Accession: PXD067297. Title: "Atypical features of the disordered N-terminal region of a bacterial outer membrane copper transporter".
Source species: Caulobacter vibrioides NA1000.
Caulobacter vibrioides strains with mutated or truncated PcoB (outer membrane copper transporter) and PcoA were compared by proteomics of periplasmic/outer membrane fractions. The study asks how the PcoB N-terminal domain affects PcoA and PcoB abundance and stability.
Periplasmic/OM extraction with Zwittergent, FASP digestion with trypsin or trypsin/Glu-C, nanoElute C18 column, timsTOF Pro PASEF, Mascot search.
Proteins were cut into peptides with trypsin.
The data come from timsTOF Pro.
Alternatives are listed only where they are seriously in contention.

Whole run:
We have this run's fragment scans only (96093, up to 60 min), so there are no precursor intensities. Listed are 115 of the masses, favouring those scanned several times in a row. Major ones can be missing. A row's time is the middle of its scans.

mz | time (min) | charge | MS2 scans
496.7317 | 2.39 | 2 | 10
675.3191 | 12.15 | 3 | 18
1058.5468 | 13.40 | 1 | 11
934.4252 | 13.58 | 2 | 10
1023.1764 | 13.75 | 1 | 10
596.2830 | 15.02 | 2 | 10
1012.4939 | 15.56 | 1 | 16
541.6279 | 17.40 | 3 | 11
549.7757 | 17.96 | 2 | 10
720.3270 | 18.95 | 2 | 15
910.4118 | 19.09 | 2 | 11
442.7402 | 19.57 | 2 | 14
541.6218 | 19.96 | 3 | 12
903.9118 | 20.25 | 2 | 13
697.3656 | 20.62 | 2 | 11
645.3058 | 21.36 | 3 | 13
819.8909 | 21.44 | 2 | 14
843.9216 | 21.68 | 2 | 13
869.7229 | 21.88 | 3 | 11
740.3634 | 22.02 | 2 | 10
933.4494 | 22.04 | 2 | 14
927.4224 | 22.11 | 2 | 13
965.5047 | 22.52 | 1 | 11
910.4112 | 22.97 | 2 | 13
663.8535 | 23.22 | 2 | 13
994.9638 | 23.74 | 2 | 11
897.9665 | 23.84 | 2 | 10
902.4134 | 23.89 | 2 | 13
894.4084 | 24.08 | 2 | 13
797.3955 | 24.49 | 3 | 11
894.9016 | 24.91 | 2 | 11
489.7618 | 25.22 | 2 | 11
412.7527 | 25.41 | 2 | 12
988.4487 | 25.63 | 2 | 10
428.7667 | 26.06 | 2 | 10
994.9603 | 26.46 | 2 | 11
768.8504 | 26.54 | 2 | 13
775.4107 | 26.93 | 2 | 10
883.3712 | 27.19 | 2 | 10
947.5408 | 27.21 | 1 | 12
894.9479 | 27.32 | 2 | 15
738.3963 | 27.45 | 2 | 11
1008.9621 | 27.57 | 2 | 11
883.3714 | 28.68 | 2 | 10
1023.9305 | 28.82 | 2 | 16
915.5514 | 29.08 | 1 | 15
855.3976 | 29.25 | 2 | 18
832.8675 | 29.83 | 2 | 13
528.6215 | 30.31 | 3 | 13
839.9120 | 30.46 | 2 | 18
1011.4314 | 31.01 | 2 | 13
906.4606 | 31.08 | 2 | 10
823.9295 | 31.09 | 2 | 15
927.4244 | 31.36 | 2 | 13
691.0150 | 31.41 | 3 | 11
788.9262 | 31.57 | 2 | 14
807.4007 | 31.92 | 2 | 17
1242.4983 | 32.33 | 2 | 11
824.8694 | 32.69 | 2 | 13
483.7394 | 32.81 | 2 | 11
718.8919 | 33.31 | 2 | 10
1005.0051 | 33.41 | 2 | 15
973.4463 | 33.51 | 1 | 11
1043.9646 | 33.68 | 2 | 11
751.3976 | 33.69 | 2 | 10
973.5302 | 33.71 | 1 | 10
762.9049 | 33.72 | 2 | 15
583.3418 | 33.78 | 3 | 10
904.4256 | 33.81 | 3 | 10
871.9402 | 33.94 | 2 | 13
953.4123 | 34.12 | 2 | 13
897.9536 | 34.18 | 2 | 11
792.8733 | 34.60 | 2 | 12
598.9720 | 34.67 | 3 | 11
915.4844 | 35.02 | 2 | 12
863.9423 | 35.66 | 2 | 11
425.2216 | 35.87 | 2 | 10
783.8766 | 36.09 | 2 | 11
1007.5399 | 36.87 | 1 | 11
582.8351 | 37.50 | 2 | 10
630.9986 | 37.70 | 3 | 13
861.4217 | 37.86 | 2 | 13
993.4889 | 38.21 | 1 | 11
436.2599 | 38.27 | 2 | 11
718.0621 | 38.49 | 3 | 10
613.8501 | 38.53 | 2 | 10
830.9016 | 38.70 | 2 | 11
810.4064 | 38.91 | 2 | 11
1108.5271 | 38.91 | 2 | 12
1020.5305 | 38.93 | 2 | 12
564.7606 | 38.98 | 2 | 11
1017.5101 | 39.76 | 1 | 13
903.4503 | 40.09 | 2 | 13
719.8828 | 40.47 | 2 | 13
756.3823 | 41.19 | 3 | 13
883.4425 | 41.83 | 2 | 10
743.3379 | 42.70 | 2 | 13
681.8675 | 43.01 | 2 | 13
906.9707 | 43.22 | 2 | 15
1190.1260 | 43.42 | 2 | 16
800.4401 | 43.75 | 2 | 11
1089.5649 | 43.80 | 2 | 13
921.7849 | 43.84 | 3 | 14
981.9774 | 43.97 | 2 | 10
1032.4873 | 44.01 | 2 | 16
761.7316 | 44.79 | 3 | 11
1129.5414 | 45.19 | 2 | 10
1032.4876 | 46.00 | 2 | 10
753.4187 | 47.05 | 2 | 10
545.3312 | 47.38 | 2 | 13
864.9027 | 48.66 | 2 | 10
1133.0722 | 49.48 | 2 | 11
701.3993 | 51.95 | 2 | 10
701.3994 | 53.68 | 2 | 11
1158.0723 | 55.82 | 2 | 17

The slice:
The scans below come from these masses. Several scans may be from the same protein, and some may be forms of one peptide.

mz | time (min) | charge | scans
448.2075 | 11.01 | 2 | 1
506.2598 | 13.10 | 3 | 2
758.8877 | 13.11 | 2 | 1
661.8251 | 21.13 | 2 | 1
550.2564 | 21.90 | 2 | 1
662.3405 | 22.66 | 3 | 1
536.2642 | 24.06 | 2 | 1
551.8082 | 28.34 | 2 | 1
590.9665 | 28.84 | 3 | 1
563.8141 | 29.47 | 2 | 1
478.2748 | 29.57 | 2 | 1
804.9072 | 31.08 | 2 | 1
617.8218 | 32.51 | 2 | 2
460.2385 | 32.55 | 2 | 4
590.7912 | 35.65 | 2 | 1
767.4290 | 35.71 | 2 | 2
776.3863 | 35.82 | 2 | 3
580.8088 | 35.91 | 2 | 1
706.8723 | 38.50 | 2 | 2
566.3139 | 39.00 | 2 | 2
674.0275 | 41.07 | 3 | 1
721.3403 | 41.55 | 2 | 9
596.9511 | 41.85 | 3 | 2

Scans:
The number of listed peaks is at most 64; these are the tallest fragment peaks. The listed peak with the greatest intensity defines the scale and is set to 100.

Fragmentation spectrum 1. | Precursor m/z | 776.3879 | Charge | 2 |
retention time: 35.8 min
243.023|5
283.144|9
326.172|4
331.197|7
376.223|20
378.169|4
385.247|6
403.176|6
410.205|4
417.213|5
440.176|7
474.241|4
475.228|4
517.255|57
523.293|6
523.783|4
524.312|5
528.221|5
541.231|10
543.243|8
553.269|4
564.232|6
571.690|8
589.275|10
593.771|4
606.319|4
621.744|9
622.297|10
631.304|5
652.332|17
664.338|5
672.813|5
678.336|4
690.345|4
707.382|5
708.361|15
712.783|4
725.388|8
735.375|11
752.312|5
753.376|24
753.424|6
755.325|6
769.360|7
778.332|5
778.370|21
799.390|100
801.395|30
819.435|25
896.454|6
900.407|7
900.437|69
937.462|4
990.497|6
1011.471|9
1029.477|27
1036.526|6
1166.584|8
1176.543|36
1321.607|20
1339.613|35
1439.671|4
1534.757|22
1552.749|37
Annotated peaks: 517.255 -> y4; 631.304 -> y5 +N; 799.390 -> y7 +PA; 900.437 -> y8 +T; 1029.477 -> y9 +E; 1176.543 -> y10 +F; 1339.613 -> y11 +Y; 376.223 -> b3 +IVY; 523.293 -> b4 +F; 652.332 -> b5 +E; 753.376 -> b6 +T; 403.176 -> y3-17; 1011.471 -> y9-18; 1321.607 -> y11-18; 735.375 -> b6-18; 725.388 -> a6; 410.205 -> int. VYF; 541.231 -> int. YFET
First choice: IVYFETPANPNMR
Confidence: confident, 99%
Protein: L-methionine gamma-lyase (CCNA_03271, A0A0H3CCV9)

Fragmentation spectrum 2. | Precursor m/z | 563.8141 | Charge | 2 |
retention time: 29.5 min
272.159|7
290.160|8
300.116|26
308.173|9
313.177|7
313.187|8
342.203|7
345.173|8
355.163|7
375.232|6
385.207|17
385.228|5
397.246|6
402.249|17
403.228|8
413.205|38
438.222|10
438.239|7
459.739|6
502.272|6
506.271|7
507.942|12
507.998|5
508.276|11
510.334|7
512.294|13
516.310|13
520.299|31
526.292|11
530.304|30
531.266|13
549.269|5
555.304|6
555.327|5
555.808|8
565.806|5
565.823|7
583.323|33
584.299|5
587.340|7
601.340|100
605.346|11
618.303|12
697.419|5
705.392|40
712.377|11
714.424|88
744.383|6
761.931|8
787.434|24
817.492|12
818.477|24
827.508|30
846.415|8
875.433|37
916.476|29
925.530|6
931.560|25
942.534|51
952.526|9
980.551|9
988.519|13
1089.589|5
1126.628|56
Annotated peaks: 402.249 -> y3 +VQR; 530.304 -> y4 +Q; 601.340 -> y5 +A; 714.424 -> y6 +I; 827.508 -> y7 +L; 942.534 -> y8 +D; 520.299 -> y9^2+ +P; 300.116 -> b3 +SPD; 413.205 -> b4 +L; 526.292 -> b5 +I; 952.526 -> b9; 508.276 -> b5-18; 385.207 -> a4; 555.304 -> prec-17^2+; 1126.628 -> prec; 313.187 -> int. IAQ; 342.203 -> int. DLI; 555.808 -> prec-17^2+ 13C
First choice: SPDLIAQVQR
Confidence: confident, 99%
Protein: YcxB-like membrane protein (CCNA_00040, A0A0H3C547)
Probably mixed in: AVHPTVVLYEAHSIR (3+), giving 308.173 -> b3; 375.232 -> y3; 506.271 -> b5; 512.294 -> y4; 712.377 -> y6; 817.492 -> b8; 875.433 -> y7; 980.551 -> b9; 988.519 -> y8

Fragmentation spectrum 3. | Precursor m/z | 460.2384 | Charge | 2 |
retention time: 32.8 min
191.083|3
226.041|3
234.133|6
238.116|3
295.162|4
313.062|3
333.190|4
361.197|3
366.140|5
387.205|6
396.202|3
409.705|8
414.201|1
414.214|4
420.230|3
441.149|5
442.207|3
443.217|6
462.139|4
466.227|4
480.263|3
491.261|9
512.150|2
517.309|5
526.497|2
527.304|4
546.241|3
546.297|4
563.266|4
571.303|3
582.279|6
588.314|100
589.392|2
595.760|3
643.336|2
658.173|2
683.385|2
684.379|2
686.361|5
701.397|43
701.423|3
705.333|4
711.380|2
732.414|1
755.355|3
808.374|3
Annotated peaks: 333.190 -> y2 +WK; 491.261 -> y4 +AS; 588.314 -> y5 +P; 701.397 -> y6 +L; 683.385 -> y6-18; 684.379 -> y6-17; 755.355 -> b7-18; 191.083 -> a2; 442.207 -> int. PASW
First choice: SMLPASWK
Confidence: confident, 99%
Protein: YcxB-like membrane protein (CCNA_00040, A0A0H3C547)

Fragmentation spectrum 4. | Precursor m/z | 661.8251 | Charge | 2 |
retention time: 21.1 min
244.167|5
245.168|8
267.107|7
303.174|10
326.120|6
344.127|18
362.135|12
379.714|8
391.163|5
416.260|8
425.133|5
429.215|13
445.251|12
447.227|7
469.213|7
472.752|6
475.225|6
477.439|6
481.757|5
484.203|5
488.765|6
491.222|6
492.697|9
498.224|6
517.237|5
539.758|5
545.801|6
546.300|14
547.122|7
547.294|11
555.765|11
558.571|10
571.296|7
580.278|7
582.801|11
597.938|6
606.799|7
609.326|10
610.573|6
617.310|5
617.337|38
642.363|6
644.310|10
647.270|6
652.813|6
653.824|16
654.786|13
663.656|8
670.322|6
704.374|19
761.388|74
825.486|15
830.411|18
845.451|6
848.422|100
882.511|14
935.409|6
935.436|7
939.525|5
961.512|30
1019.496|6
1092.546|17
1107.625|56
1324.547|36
Annotated peaks: 303.174 -> y3 +AGR; 445.251 -> y5 +AA; 546.300 -> y6 +T; 617.337 -> y7 +A; 704.374 -> y8 +S; 761.388 -> y9 +G; 848.422 -> y10 +S; 961.512 -> y11 +L; 1092.546 -> y12 +M; 362.135 -> b3 +ETM; 475.225 -> b4 +L; 830.411 -> y10-18; 344.127 -> b3-18; 447.227 -> a4; 652.813 -> prec-18^2+
First choice: ETMLSGSATAAAGR
Confidence: confident, 99%
Protein: LysR-family transcriptional regulator (CCNA_01693, A0A0H3C8P9)

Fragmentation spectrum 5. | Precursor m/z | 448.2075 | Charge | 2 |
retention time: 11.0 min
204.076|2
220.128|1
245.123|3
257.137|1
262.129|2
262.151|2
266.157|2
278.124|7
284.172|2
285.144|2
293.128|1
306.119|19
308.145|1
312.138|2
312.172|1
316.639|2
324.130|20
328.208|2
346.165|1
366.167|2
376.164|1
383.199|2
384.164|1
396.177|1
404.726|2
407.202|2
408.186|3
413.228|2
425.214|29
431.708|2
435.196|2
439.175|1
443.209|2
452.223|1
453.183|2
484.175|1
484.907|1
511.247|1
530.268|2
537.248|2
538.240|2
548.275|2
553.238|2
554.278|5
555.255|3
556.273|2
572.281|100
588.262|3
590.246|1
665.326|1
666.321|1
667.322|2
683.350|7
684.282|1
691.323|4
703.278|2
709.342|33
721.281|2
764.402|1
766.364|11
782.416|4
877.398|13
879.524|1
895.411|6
Annotated peaks: 262.151 -> y2 +SR; 425.214 -> y3 +Y; 572.281 -> y4 +F; 709.342 -> y5 +H; 766.364 -> y6 +G; 324.130 -> b3 +EGH; 245.123 -> y2-17; 407.202 -> y3-18; 408.186 -> y3-17; 555.255 -> y4-17; 306.119 -> b3-18; 703.278 -> b6-18; 895.411 -> prec
First choice: EGHFYSR
Confidence: confident, 99%
Protein: L-methionine gamma-lyase (CCNA_03271, A0A0H3CCV9)

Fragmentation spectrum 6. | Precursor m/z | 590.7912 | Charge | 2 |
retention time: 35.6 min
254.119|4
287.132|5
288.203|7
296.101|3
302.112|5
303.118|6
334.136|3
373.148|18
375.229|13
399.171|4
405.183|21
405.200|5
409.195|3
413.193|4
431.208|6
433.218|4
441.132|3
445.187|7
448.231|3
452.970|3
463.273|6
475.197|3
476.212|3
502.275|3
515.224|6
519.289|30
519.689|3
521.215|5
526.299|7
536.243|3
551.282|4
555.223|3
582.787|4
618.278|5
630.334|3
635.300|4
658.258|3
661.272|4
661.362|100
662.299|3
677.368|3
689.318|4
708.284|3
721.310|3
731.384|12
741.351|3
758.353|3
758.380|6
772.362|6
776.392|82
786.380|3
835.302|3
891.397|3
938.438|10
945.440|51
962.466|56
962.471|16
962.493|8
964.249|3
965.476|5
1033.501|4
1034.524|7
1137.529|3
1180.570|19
Annotated peaks: 288.203 -> y2 +LR; 375.229 -> y3 +S; 519.289 -> y5 +GS; 661.362 -> y7 +AA; 776.392 -> y8 +D; 962.471 -> y9 +W; 1033.501 -> y10 +A; 662.299 -> b6; 758.380 -> y8-18; 945.440 -> y9-17; 1180.570 -> prec; 302.112 -> int. WD; 373.148 -> int. AWD
First choice: FAWDAAGSSLR
Confidence: confident, 99%
Protein: PDZ domain trypsin-like serine protease (CCNA_03396, A0A0H3CET4)

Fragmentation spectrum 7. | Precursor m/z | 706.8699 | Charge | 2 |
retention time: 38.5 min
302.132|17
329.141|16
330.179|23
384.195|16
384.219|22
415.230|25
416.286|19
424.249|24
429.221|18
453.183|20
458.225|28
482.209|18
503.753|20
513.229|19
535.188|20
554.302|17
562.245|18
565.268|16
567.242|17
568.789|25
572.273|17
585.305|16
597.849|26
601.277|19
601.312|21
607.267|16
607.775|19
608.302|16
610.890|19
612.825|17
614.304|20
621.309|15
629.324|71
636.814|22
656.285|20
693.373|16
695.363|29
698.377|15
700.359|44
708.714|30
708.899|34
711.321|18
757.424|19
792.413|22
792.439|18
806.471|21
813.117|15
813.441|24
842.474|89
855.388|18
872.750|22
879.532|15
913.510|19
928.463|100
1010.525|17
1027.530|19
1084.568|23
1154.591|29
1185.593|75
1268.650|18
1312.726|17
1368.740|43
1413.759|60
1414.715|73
Annotated peaks: 629.324 -> y5; 700.359 -> y6 +A; 813.441 -> y7 +L; 928.463 -> y8 +D; 1027.530 -> y9 +V; 1084.568 -> y10 +G; 1185.593 -> y11 +T; 1010.525 -> b10; 695.363 -> b7-18
First choice: NLTGVDLAPEIDR
Confidence: confident, 99%
Protein: PDZ domain trypsin-like serine protease (CCNA_03396, A0A0H3CET4)

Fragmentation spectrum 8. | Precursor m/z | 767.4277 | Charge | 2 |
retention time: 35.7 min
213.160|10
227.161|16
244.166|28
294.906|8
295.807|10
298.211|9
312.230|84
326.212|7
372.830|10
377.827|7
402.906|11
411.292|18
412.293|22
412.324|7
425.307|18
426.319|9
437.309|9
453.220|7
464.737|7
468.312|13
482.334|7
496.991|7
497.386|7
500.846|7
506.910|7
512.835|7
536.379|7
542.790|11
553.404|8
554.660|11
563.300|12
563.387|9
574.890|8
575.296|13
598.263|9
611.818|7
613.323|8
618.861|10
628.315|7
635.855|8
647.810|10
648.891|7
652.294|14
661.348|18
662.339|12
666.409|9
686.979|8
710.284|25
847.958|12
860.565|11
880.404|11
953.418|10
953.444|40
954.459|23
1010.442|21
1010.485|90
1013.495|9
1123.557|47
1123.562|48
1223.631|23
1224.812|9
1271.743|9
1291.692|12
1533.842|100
Annotated peaks: 244.166 -> y2 +PK; 953.444 -> y8; 1010.485 -> y9 +G; 1123.557 -> y10 +I; 611.818 -> y11^2+ +V; 661.348 -> y12^2+ +V; 213.160 -> b2 +LV; 312.230 -> b3 +V; 411.292 -> b4 +V; 563.387 -> b6-18; 1533.842 -> prec; 298.211 -> int. VVV
First choice: LVVVIGPC[+57.0215]SIHDPK
Confidence: fairly confident, 90%
Protein: Phospho-2-dehydro-3-deoxyheptonate aldolase (CCNA_01463, A0A0H3C6M7)

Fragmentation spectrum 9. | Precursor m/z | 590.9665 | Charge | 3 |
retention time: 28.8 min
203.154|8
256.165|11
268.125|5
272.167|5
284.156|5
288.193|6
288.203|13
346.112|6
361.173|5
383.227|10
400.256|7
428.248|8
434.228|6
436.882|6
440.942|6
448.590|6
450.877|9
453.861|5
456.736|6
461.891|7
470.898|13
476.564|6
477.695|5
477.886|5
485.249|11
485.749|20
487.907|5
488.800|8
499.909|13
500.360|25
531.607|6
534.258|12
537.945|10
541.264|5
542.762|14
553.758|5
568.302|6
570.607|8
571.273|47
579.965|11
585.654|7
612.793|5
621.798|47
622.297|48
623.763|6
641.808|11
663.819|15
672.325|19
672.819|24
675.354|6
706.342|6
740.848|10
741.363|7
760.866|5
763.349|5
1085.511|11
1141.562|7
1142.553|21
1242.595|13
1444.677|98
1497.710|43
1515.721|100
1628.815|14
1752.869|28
Annotated peaks: 288.203 -> y2 +LR; 500.360 -> y4 +LV; 456.736 -> y7^2+ +DC[+57.0215]H; 485.249 -> y8^2+ +G; 542.762 -> y9^2+ +N[+0.9840]; 1141.562 -> y10 +G; 571.273 -> y10^2+; 1242.595 -> y11 +T; 621.798 -> y11^2+; 672.325 -> y12^2+ +T; 1444.677 -> y13 +T; 1515.721 -> y14 +A; 1628.815 -> y15 +I; 256.165 -> b3 +AAI; 428.248 -> b5 +AT; 534.258 -> y9-17^2+; 612.793 -> y11-18^2+; 663.819 -> y12-17^2+; 1497.710 -> y14-18; 400.256 -> a5; 361.173 -> int. TTTG; 622.297 -> y11^2+ 13C
First choice: AAIATTTGN[+0.9840]GDC[+57.0215]HLVLR
Confidence: fairly confident, 95%
Protein: Phospho-2-dehydro-3-deoxyheptonate aldolase (CCNA_01463, A0A0H3C6M7)

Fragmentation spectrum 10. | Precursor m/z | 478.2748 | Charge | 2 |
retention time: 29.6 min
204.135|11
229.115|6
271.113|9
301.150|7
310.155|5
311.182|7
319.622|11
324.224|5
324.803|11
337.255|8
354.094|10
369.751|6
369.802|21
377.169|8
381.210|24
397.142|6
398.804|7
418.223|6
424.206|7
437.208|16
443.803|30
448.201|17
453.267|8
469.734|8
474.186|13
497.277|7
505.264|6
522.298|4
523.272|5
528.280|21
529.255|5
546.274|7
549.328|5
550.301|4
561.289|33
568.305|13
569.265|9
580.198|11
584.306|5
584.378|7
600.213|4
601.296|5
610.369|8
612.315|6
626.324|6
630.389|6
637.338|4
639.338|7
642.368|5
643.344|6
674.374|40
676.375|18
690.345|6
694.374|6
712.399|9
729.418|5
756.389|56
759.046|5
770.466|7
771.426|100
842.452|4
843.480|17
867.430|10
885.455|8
Annotated peaks: 204.135 -> y2 +GK; 448.201 -> y4 +ED; 561.289 -> y5 +L; 674.374 -> y6 +L; 771.426 -> y7 +P; 301.150 -> y3-18
First choice: LAPLLEDGK
Confidence: confident, 99%
Protein: PDZ domain trypsin-like serine protease (CCNA_03396, A0A0H3CET4)

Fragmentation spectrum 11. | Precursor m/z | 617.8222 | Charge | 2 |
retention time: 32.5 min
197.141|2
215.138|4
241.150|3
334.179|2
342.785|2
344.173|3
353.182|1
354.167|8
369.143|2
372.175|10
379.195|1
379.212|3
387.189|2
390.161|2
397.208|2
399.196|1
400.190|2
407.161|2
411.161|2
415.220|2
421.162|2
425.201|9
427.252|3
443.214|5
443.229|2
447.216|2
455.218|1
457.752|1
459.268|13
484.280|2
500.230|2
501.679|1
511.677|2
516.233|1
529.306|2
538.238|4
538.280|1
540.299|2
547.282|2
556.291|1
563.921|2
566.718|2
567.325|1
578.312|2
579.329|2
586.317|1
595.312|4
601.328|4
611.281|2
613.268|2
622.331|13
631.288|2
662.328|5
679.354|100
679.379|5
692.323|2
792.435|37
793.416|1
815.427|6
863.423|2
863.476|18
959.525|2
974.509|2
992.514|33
Annotated peaks: 459.268 -> y4; 622.331 -> y5 +Y; 679.354 -> y6 +G; 792.435 -> y7 +L; 863.476 -> y8 +A; 992.514 -> y9 +E; 372.175 -> b3 +ELE; 443.214 -> b4 +A; 556.291 -> b5 +L; 662.328 -> y6-17; 974.509 -> y9-18; 354.167 -> b3-18; 425.201 -> b4-18; 538.280 -> b5-18; 595.312 -> b6-18; 215.138 -> a2; 415.220 -> a4; 334.179 -> int. LGY; 427.252 -> int. LEAL
First choice: ELEALGYNVAR
Confidence: confident, 99%
Protein: N-formylglutamate deformylase (CCNA_00780, A0A0H3C4L3)

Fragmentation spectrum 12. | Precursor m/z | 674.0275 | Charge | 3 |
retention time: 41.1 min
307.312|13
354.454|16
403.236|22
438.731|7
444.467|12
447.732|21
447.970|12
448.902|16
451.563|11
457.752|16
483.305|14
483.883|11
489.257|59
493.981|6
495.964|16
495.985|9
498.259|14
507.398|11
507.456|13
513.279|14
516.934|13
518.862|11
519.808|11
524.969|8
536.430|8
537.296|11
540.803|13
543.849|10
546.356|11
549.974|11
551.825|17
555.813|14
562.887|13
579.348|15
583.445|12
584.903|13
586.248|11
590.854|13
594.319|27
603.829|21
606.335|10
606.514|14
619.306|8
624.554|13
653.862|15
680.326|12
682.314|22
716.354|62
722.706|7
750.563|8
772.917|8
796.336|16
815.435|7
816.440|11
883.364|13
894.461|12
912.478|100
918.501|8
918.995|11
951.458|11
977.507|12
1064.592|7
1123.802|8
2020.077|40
Annotated peaks: 403.236 -> y3 +DLR; 619.306 -> y5 +TD; 716.354 -> y6 +P; 815.435 -> y7 +V; 912.478 -> y8 +P; 513.279 -> y9^2+ +L; 918.501 -> y17^2+; 682.314 -> b7; 894.461 -> b9 +LV; 447.732 -> b9^2+; 498.259 -> b10^2+ +T; 438.731 -> b9-18^2+; 977.507 -> b10-18; 489.257 -> b10-18^2+; 594.319 -> b12-18^2+; 2020.077 -> prec; 918.995 -> y17^2+ 13C
First choice: PSTSTAHLVTLPVPTDDLR
Confidence: confident, 99%
Protein: Phospho-2-dehydro-3-deoxyheptonate aldolase (CCNA_01463, A0A0H3C6M7)

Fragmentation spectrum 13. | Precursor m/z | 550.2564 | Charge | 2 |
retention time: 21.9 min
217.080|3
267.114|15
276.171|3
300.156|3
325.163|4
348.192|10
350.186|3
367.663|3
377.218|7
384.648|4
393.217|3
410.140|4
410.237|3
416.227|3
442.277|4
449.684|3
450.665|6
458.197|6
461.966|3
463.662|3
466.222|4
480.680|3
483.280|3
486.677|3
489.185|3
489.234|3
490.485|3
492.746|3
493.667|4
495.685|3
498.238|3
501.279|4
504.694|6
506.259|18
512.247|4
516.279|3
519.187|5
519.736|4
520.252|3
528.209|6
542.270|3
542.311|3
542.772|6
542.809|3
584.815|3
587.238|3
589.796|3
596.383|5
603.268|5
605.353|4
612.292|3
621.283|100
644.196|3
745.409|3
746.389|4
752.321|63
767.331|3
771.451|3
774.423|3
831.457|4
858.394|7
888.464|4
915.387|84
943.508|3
Annotated peaks: 276.171 -> y2 +TR; 377.218 -> y3 +T; 506.259 -> y4 +E; 621.283 -> y5 +D; 752.321 -> y6 +M; 915.387 -> y7 +Y; 458.197 -> y7^2+; 348.192 -> b3 +ALY; 489.234 -> y4-17; 603.268 -> y5-18; 367.663 -> y6-18^2+; 449.684 -> y7-17^2+; 410.140 -> int. YMD
First choice: ALYMDETTR
Confidence: confident, 99%
Protein: N-formylglutamate deformylase (CCNA_00780, A0A0H3C4L3)

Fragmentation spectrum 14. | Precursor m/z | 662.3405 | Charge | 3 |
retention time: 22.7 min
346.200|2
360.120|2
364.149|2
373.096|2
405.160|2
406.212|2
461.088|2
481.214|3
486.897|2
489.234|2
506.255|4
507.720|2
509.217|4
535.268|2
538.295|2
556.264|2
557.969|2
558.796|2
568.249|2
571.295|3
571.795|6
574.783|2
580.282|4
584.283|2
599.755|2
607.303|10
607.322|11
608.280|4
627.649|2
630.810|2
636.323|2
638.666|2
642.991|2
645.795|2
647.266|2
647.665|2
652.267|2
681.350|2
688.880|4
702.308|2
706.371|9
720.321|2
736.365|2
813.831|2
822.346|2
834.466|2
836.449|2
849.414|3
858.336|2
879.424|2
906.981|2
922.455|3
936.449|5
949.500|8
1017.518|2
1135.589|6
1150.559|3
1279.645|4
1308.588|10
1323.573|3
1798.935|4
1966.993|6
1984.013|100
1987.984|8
Annotated peaks: no assignments
First choice: none found
Some peaks fit a peptide that may have been co-isolated: ANEGHVQISVDKVTTETR (3+), giving 506.255 -> y4; 607.303 -> y5; 608.280 -> b6; 706.371 -> y6; 834.466 -> y7; 936.449 -> b9; 949.500 -> y8; 1135.589 -> y10; 1798.935 -> y16

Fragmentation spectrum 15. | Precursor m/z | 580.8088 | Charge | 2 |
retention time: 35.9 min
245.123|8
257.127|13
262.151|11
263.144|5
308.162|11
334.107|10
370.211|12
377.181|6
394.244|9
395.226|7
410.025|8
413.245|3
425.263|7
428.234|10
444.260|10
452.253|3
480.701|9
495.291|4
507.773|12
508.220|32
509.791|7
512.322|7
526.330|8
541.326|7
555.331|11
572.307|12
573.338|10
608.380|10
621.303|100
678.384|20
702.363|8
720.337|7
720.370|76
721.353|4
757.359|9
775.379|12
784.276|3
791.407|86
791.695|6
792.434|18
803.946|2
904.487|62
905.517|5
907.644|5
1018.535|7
Annotated peaks: 262.151 -> y2 +SR; 377.181 -> y3 +D; 508.220 -> y4 +M; 621.303 -> y5 +L; 720.370 -> y6 +V; 791.407 -> y7 +A; 904.487 -> y8 +L; 257.127 -> b3 +GAQ; 370.211 -> b4 +L; 245.123 -> y2-17; 702.363 -> y6-18; 507.773 -> y9-18^2+; 334.107 -> int. MDS
First choice: GAQLAVLMDSR
Confidence: confident, 99%
Protein: PDZ domain trypsin-like serine protease (CCNA_03396, A0A0H3CET4)

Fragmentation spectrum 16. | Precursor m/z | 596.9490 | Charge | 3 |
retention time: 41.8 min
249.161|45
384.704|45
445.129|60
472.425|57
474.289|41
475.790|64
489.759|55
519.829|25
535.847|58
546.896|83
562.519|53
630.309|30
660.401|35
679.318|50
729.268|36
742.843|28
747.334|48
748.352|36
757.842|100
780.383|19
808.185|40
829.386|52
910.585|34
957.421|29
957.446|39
Annotated peaks: no assignments
First choice: no peptide assigned

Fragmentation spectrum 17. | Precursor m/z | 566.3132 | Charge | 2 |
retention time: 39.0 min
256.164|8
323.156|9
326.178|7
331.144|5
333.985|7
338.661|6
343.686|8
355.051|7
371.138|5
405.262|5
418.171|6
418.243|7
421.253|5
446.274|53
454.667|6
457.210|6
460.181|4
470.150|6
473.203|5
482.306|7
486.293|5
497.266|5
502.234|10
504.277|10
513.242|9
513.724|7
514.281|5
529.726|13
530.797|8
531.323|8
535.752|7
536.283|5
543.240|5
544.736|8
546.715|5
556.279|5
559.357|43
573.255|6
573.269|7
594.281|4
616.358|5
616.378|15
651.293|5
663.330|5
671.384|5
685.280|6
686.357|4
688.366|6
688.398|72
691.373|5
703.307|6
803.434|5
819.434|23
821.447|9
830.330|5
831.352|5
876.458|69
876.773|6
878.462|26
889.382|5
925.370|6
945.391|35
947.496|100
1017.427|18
Annotated peaks: 446.274 -> y4; 559.357 -> y5 +L; 688.398 -> y6 +E; 819.434 -> y7 +M; 876.458 -> y8 +G; 947.496 -> y9 +A; 530.797 -> y10^2+ +L; 256.164 -> b3 +ALA; 573.269 -> b6 +GME; 686.357 -> b7 +L; 671.384 -> y6-17
First choice: ALAGMELSALR
Confidence: confident, 99%
Protein: N-formylglutamate deformylase (CCNA_00780, A0A0H3C4L3)

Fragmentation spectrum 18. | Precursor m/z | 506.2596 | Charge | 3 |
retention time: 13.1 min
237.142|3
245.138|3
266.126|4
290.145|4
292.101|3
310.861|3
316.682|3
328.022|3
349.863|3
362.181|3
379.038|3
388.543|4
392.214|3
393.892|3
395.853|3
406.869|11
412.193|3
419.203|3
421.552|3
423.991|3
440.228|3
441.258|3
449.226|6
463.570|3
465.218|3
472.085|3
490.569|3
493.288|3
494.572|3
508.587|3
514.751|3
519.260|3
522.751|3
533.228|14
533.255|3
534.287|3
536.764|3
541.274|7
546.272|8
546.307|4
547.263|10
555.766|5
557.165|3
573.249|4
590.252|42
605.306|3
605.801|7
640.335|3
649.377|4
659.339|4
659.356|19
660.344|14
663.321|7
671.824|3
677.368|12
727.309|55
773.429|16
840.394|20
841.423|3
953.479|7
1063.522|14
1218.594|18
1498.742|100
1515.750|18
Annotated peaks: 290.145 -> y2 +DR; 533.228 -> y4 +QD; 590.252 -> y5 +G; 727.309 -> y6 +H; 840.394 -> y7 +L; 953.479 -> y8 +I; 541.274 -> y9^2+ +Q; 1218.594 -> y10 +H; 406.869 -> y10^3+; 659.339 -> y11^2+ +V; 463.570 -> y12^3+ +A; 677.368 -> b6; 671.824 -> b12^2+; 412.193 -> y7-17^2+; 1063.522 -> y9-18; 419.203 -> b4-17; 546.272 -> b5-18; 547.263 -> b5-17; 659.356 -> b6-18; 660.344 -> b6-17; 773.429 -> b7-17; 605.306 -> b11-18^2+; 605.801 -> b11-17^2+; 663.321 -> b12-17^2+; 649.377 -> a6; 266.126 -> int. HQ
First choice: QAVHQILHGQDDR
Confidence: confident, 99%
Protein: Phospho-2-dehydro-3-deoxyheptonate aldolase (CCNA_01463, A0A0H3C6M7)

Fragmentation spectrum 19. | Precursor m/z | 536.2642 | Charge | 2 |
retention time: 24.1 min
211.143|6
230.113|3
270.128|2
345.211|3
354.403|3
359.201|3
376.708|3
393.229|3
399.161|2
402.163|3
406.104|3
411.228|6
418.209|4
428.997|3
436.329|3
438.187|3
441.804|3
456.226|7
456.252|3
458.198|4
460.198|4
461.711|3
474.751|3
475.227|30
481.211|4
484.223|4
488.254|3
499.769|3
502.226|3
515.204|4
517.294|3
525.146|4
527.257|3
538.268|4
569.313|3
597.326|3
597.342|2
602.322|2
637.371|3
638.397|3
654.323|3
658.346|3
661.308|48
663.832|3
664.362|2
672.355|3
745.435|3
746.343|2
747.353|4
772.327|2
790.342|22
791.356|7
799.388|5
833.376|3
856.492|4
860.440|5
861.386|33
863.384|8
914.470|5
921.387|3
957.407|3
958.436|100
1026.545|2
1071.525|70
Annotated peaks: 418.209 -> y4; 475.227 -> y5 +G; 661.308 -> y6 +W; 790.342 -> y7 +E; 861.386 -> y8 +A; 958.436 -> y9 +P; 211.143 -> b2 +LP; 411.228 -> b4 +AE; 654.323 -> b6 +WG; 458.198 -> y5-17; 772.327 -> y7-18; 527.257 -> prec-18^2+; 1071.525 -> prec; 484.223 -> int. PAEW
First choice: LPAEWGGGER
Confidence: confident, 99%
Protein: PDZ domain trypsin-like serine protease (CCNA_03396, A0A0H3CET4)

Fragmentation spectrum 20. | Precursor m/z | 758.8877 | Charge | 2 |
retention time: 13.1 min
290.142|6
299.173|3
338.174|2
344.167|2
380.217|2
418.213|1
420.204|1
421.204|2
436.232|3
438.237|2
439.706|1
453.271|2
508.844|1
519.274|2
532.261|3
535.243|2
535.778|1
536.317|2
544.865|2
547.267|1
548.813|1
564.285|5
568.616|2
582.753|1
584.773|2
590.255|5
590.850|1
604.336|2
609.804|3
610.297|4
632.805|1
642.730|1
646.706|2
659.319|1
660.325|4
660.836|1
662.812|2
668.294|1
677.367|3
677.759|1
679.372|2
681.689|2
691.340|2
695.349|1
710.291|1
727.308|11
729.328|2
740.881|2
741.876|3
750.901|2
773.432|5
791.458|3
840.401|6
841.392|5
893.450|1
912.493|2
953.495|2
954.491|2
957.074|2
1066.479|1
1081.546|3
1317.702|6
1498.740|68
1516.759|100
The same neutral mass as scan 18, at another charge and at about the same time. Recurring here: that scan's b6, y2, y5, y6, y7 and y8.
Annotated peaks: 290.142 -> y2 +DR; 590.255 -> y5 +GQD; 727.308 -> y6 +H; 840.401 -> y7 +L; 953.495 -> y8 +I; 1081.546 -> y9 +Q; 609.804 -> y10^2+ +H; 299.173 -> b3 +QAV; 436.232 -> b4 +H; 564.285 -> b5 +Q; 677.367 -> b6 +I; 710.291 -> y6-17; 532.261 -> y9-18^2+; 418.213 -> b4-18; 547.267 -> b5-17; 773.432 -> b7-17; 662.812 -> b12-18^2+; 1516.759 -> prec; 954.491 -> y8 13C
First choice: QAVHQILHGQDDR
Confidence: confident, 99%
Protein: Phospho-2-dehydro-3-deoxyheptonate aldolase (CCNA_01463, A0A0H3C6M7)

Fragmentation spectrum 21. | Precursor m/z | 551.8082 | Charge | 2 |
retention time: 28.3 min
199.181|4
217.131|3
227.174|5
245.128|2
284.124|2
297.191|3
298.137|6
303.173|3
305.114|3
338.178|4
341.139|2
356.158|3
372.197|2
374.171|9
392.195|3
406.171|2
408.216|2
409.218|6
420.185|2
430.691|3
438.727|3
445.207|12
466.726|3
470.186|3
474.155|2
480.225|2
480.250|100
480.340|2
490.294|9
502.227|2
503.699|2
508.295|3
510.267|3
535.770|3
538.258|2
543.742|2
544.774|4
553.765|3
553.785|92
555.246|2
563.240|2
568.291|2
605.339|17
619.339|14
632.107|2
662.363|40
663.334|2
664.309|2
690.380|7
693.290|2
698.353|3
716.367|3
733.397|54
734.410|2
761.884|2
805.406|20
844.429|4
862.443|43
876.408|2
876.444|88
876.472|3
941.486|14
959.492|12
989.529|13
Annotated peaks: 490.294 -> y4; 619.339 -> y5 +E; 690.380 -> y6 +A; 805.406 -> y7 +D; 876.444 -> y8 +A; 438.727 -> y8^2+; 989.529 -> y9 +I; 227.174 -> b2 +LI; 199.181 -> a2
First choice: LIADAETLTR
Confidence: confident, 99%
Protein: N-formylglutamate deformylase (CCNA_00780, A0A0H3C4L3)

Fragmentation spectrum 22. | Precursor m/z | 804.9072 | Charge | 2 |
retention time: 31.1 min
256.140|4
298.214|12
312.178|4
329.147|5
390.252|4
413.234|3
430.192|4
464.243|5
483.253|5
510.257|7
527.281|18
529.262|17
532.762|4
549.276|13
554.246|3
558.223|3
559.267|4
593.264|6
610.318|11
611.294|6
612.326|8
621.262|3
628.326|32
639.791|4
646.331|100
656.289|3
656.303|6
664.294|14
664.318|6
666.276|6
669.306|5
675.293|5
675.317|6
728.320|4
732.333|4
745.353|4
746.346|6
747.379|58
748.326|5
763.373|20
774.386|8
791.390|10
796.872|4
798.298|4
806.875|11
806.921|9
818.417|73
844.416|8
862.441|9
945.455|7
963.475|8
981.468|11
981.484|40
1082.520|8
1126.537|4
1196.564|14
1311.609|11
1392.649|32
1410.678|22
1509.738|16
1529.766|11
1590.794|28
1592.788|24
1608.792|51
Annotated peaks: 549.276 -> y4; 646.331 -> y5 +P; 747.379 -> y6 +T; 818.417 -> y7 +A; 981.484 -> y8 +Y; 1082.520 -> y9 +T; 1196.564 -> y10 +N; 1311.609 -> y11 +D; 656.303 -> y11^2+; 1410.678 -> y12 +V; 1509.738 -> y13 +V; 298.214 -> b3 +VVV; 413.234 -> b4 +D; 527.281 -> b5 +N; 628.326 -> b6 +T; 791.390 -> b7 +Y; 862.441 -> b8 +A; 963.475 -> b9 +T; 532.762 -> y9-18^2+; 1392.649 -> y12-18; 510.257 -> b5-17; 610.318 -> b6-18; 611.294 -> b6-17; 844.416 -> b8-18; 945.455 -> b9-18; 1608.792 -> prec; 329.147 -> int. VDN; 430.192 -> int. VDNT
First choice: VVVDNTYATPC[+57.0215]LTR
Confidence: confident, 99%
Protein: L-methionine gamma-lyase (CCNA_03271, A0A0H3CCV9)

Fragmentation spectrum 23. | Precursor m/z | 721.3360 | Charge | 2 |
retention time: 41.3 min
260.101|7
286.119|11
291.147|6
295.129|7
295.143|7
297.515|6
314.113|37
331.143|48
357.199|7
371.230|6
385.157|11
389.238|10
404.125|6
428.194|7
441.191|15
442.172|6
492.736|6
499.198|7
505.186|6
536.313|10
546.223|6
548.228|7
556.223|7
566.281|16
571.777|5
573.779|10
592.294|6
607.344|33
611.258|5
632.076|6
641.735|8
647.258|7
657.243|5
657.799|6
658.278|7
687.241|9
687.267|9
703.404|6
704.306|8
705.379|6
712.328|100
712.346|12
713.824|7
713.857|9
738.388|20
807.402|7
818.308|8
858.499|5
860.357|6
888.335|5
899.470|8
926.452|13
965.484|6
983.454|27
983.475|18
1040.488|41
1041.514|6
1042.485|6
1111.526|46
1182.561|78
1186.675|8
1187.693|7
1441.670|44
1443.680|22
Annotated peaks: 389.238 -> y3 +ELK; 536.313 -> y4 +F; 607.344 -> y5 +A; 738.388 -> y6 +M; 926.452 -> y8 +GM; 983.475 -> y9 +G; 1040.488 -> y10 +G; 1111.526 -> y11 +A; 1182.561 -> y12 +A; 260.101 -> b2 +QM; 331.143 -> b3 +A; 371.230 -> y3-18; 314.113 -> b3-17; 385.157 -> b4-17; 441.191 -> b5-18; 442.172 -> b5-17; 499.198 -> b6-17; 556.223 -> b7-17; 687.267 -> b8-17; 818.308 -> b9-17; 712.328 -> prec-18^2+; 1441.670 -> prec
First choice: QMAAGGGMMAFELK
Confidence: confident, 99%
Protein: L-methionine gamma-lyase (CCNA_03271, A0A0H3CCV9)

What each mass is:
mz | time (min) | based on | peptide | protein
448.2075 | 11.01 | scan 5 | EGHFYSR | L-methionine gamma-lyase (A0A0H3CCV9)
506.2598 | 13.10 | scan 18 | QAVHQILHGQDDR | Phospho-2-dehydro-3-deoxyheptonate aldolase (A0A0H3C6M7)
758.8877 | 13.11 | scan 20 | QAVHQILHGQDDR | Phospho-2-dehydro-3-deoxyheptonate aldolase (A0A0H3C6M7)
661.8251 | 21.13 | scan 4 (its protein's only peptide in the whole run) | ETMLSGSATAAAGR | LysR-family transcriptional regulator (A0A0H3C8P9) (rests on one peptide)
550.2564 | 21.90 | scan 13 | ALYMDETTR | N-formylglutamate deformylase (A0A0H3C4L3)
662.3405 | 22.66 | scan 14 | unknown | -
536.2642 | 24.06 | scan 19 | LPAEWGGGER | PDZ domain trypsin-like serine protease (A0A0H3CET4)
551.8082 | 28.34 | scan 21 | LIADAETLTR | N-formylglutamate deformylase (A0A0H3C4L3)
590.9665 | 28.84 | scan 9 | AAIATTTGN[+0.9840]GDC[+57.0215]HLVLR | Phospho-2-dehydro-3-deoxyheptonate aldolase (A0A0H3C6M7)
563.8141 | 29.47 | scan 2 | SPDLIAQVQR | YcxB-like membrane protein (A0A0H3C547)
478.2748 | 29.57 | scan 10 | LAPLLEDGK | PDZ domain trypsin-like serine protease (A0A0H3CET4)
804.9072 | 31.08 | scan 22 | VVVDNTYATPC[+57.0215]LTR | L-methionine gamma-lyase (A0A0H3CCV9)
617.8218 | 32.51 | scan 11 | ELEALGYNVAR | N-formylglutamate deformylase (A0A0H3C4L3)
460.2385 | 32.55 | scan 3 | SMLPASWK | YcxB-like membrane protein (A0A0H3C547)
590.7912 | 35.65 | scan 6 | FAWDAAGSSLR | PDZ domain trypsin-like serine protease (A0A0H3CET4)
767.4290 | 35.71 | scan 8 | LVVVIGPC[+57.0215]SIHDPK | Phospho-2-dehydro-3-deoxyheptonate aldolase (A0A0H3C6M7)
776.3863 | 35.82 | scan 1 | IVYFETPANPNMR | L-methionine gamma-lyase (A0A0H3CCV9)
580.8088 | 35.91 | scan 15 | GAQLAVLMDSR | PDZ domain trypsin-like serine protease (A0A0H3CET4)
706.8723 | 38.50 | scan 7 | NLTGVDLAPEIDR | PDZ domain trypsin-like serine protease (A0A0H3CET4)
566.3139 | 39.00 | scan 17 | ALAGMELSALR | N-formylglutamate deformylase (A0A0H3C4L3)
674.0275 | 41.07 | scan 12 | PSTSTAHLVTLPVPTDDLR | Phospho-2-dehydro-3-deoxyheptonate aldolase (A0A0H3C6M7)
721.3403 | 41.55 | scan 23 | QMAAGGGMMAFELK | L-methionine gamma-lyase (A0A0H3CCV9)
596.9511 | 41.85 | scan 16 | unknown | -

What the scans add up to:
- Scans 1, 5, 22 and 23: 4 peptides of L-methionine gamma-lyase (CCNA_03271, A0A0H3CCV9). These scans cover residues 53-59, 151-163, 181-194 and 304-317 of its 401 residues.
- Scans 2 and 3: 2 peptides of YcxB-like membrane protein (CCNA_00040, A0A0H3C547). These scans cover residues 80-87 and 174-183 of its 183 residues.
- Scans 6, 7, 10, 15 and 19: 5 peptides of PDZ domain trypsin-like serine protease (CCNA_03396, A0A0H3CET4). These scans cover residues 37-45, 67-76, 161-171, 385-395 and 435-447 of its 574 residues.
- Scans 8, 9, 12, 18 and 20: 4 peptides of Phospho-2-dehydro-3-deoxyheptonate aldolase (CCNA_01463, A0A0H3C6M7). These scans cover residues 2-20, 52-78 and 229-245 of its 369 residues.
- Scans 11, 13, 17 and 21: 4 peptides of N-formylglutamate deformylase (CCNA_00780, A0A0H3C4L3). These scans cover residues 231-241, 271-279 and 288-308 of its 308 residues.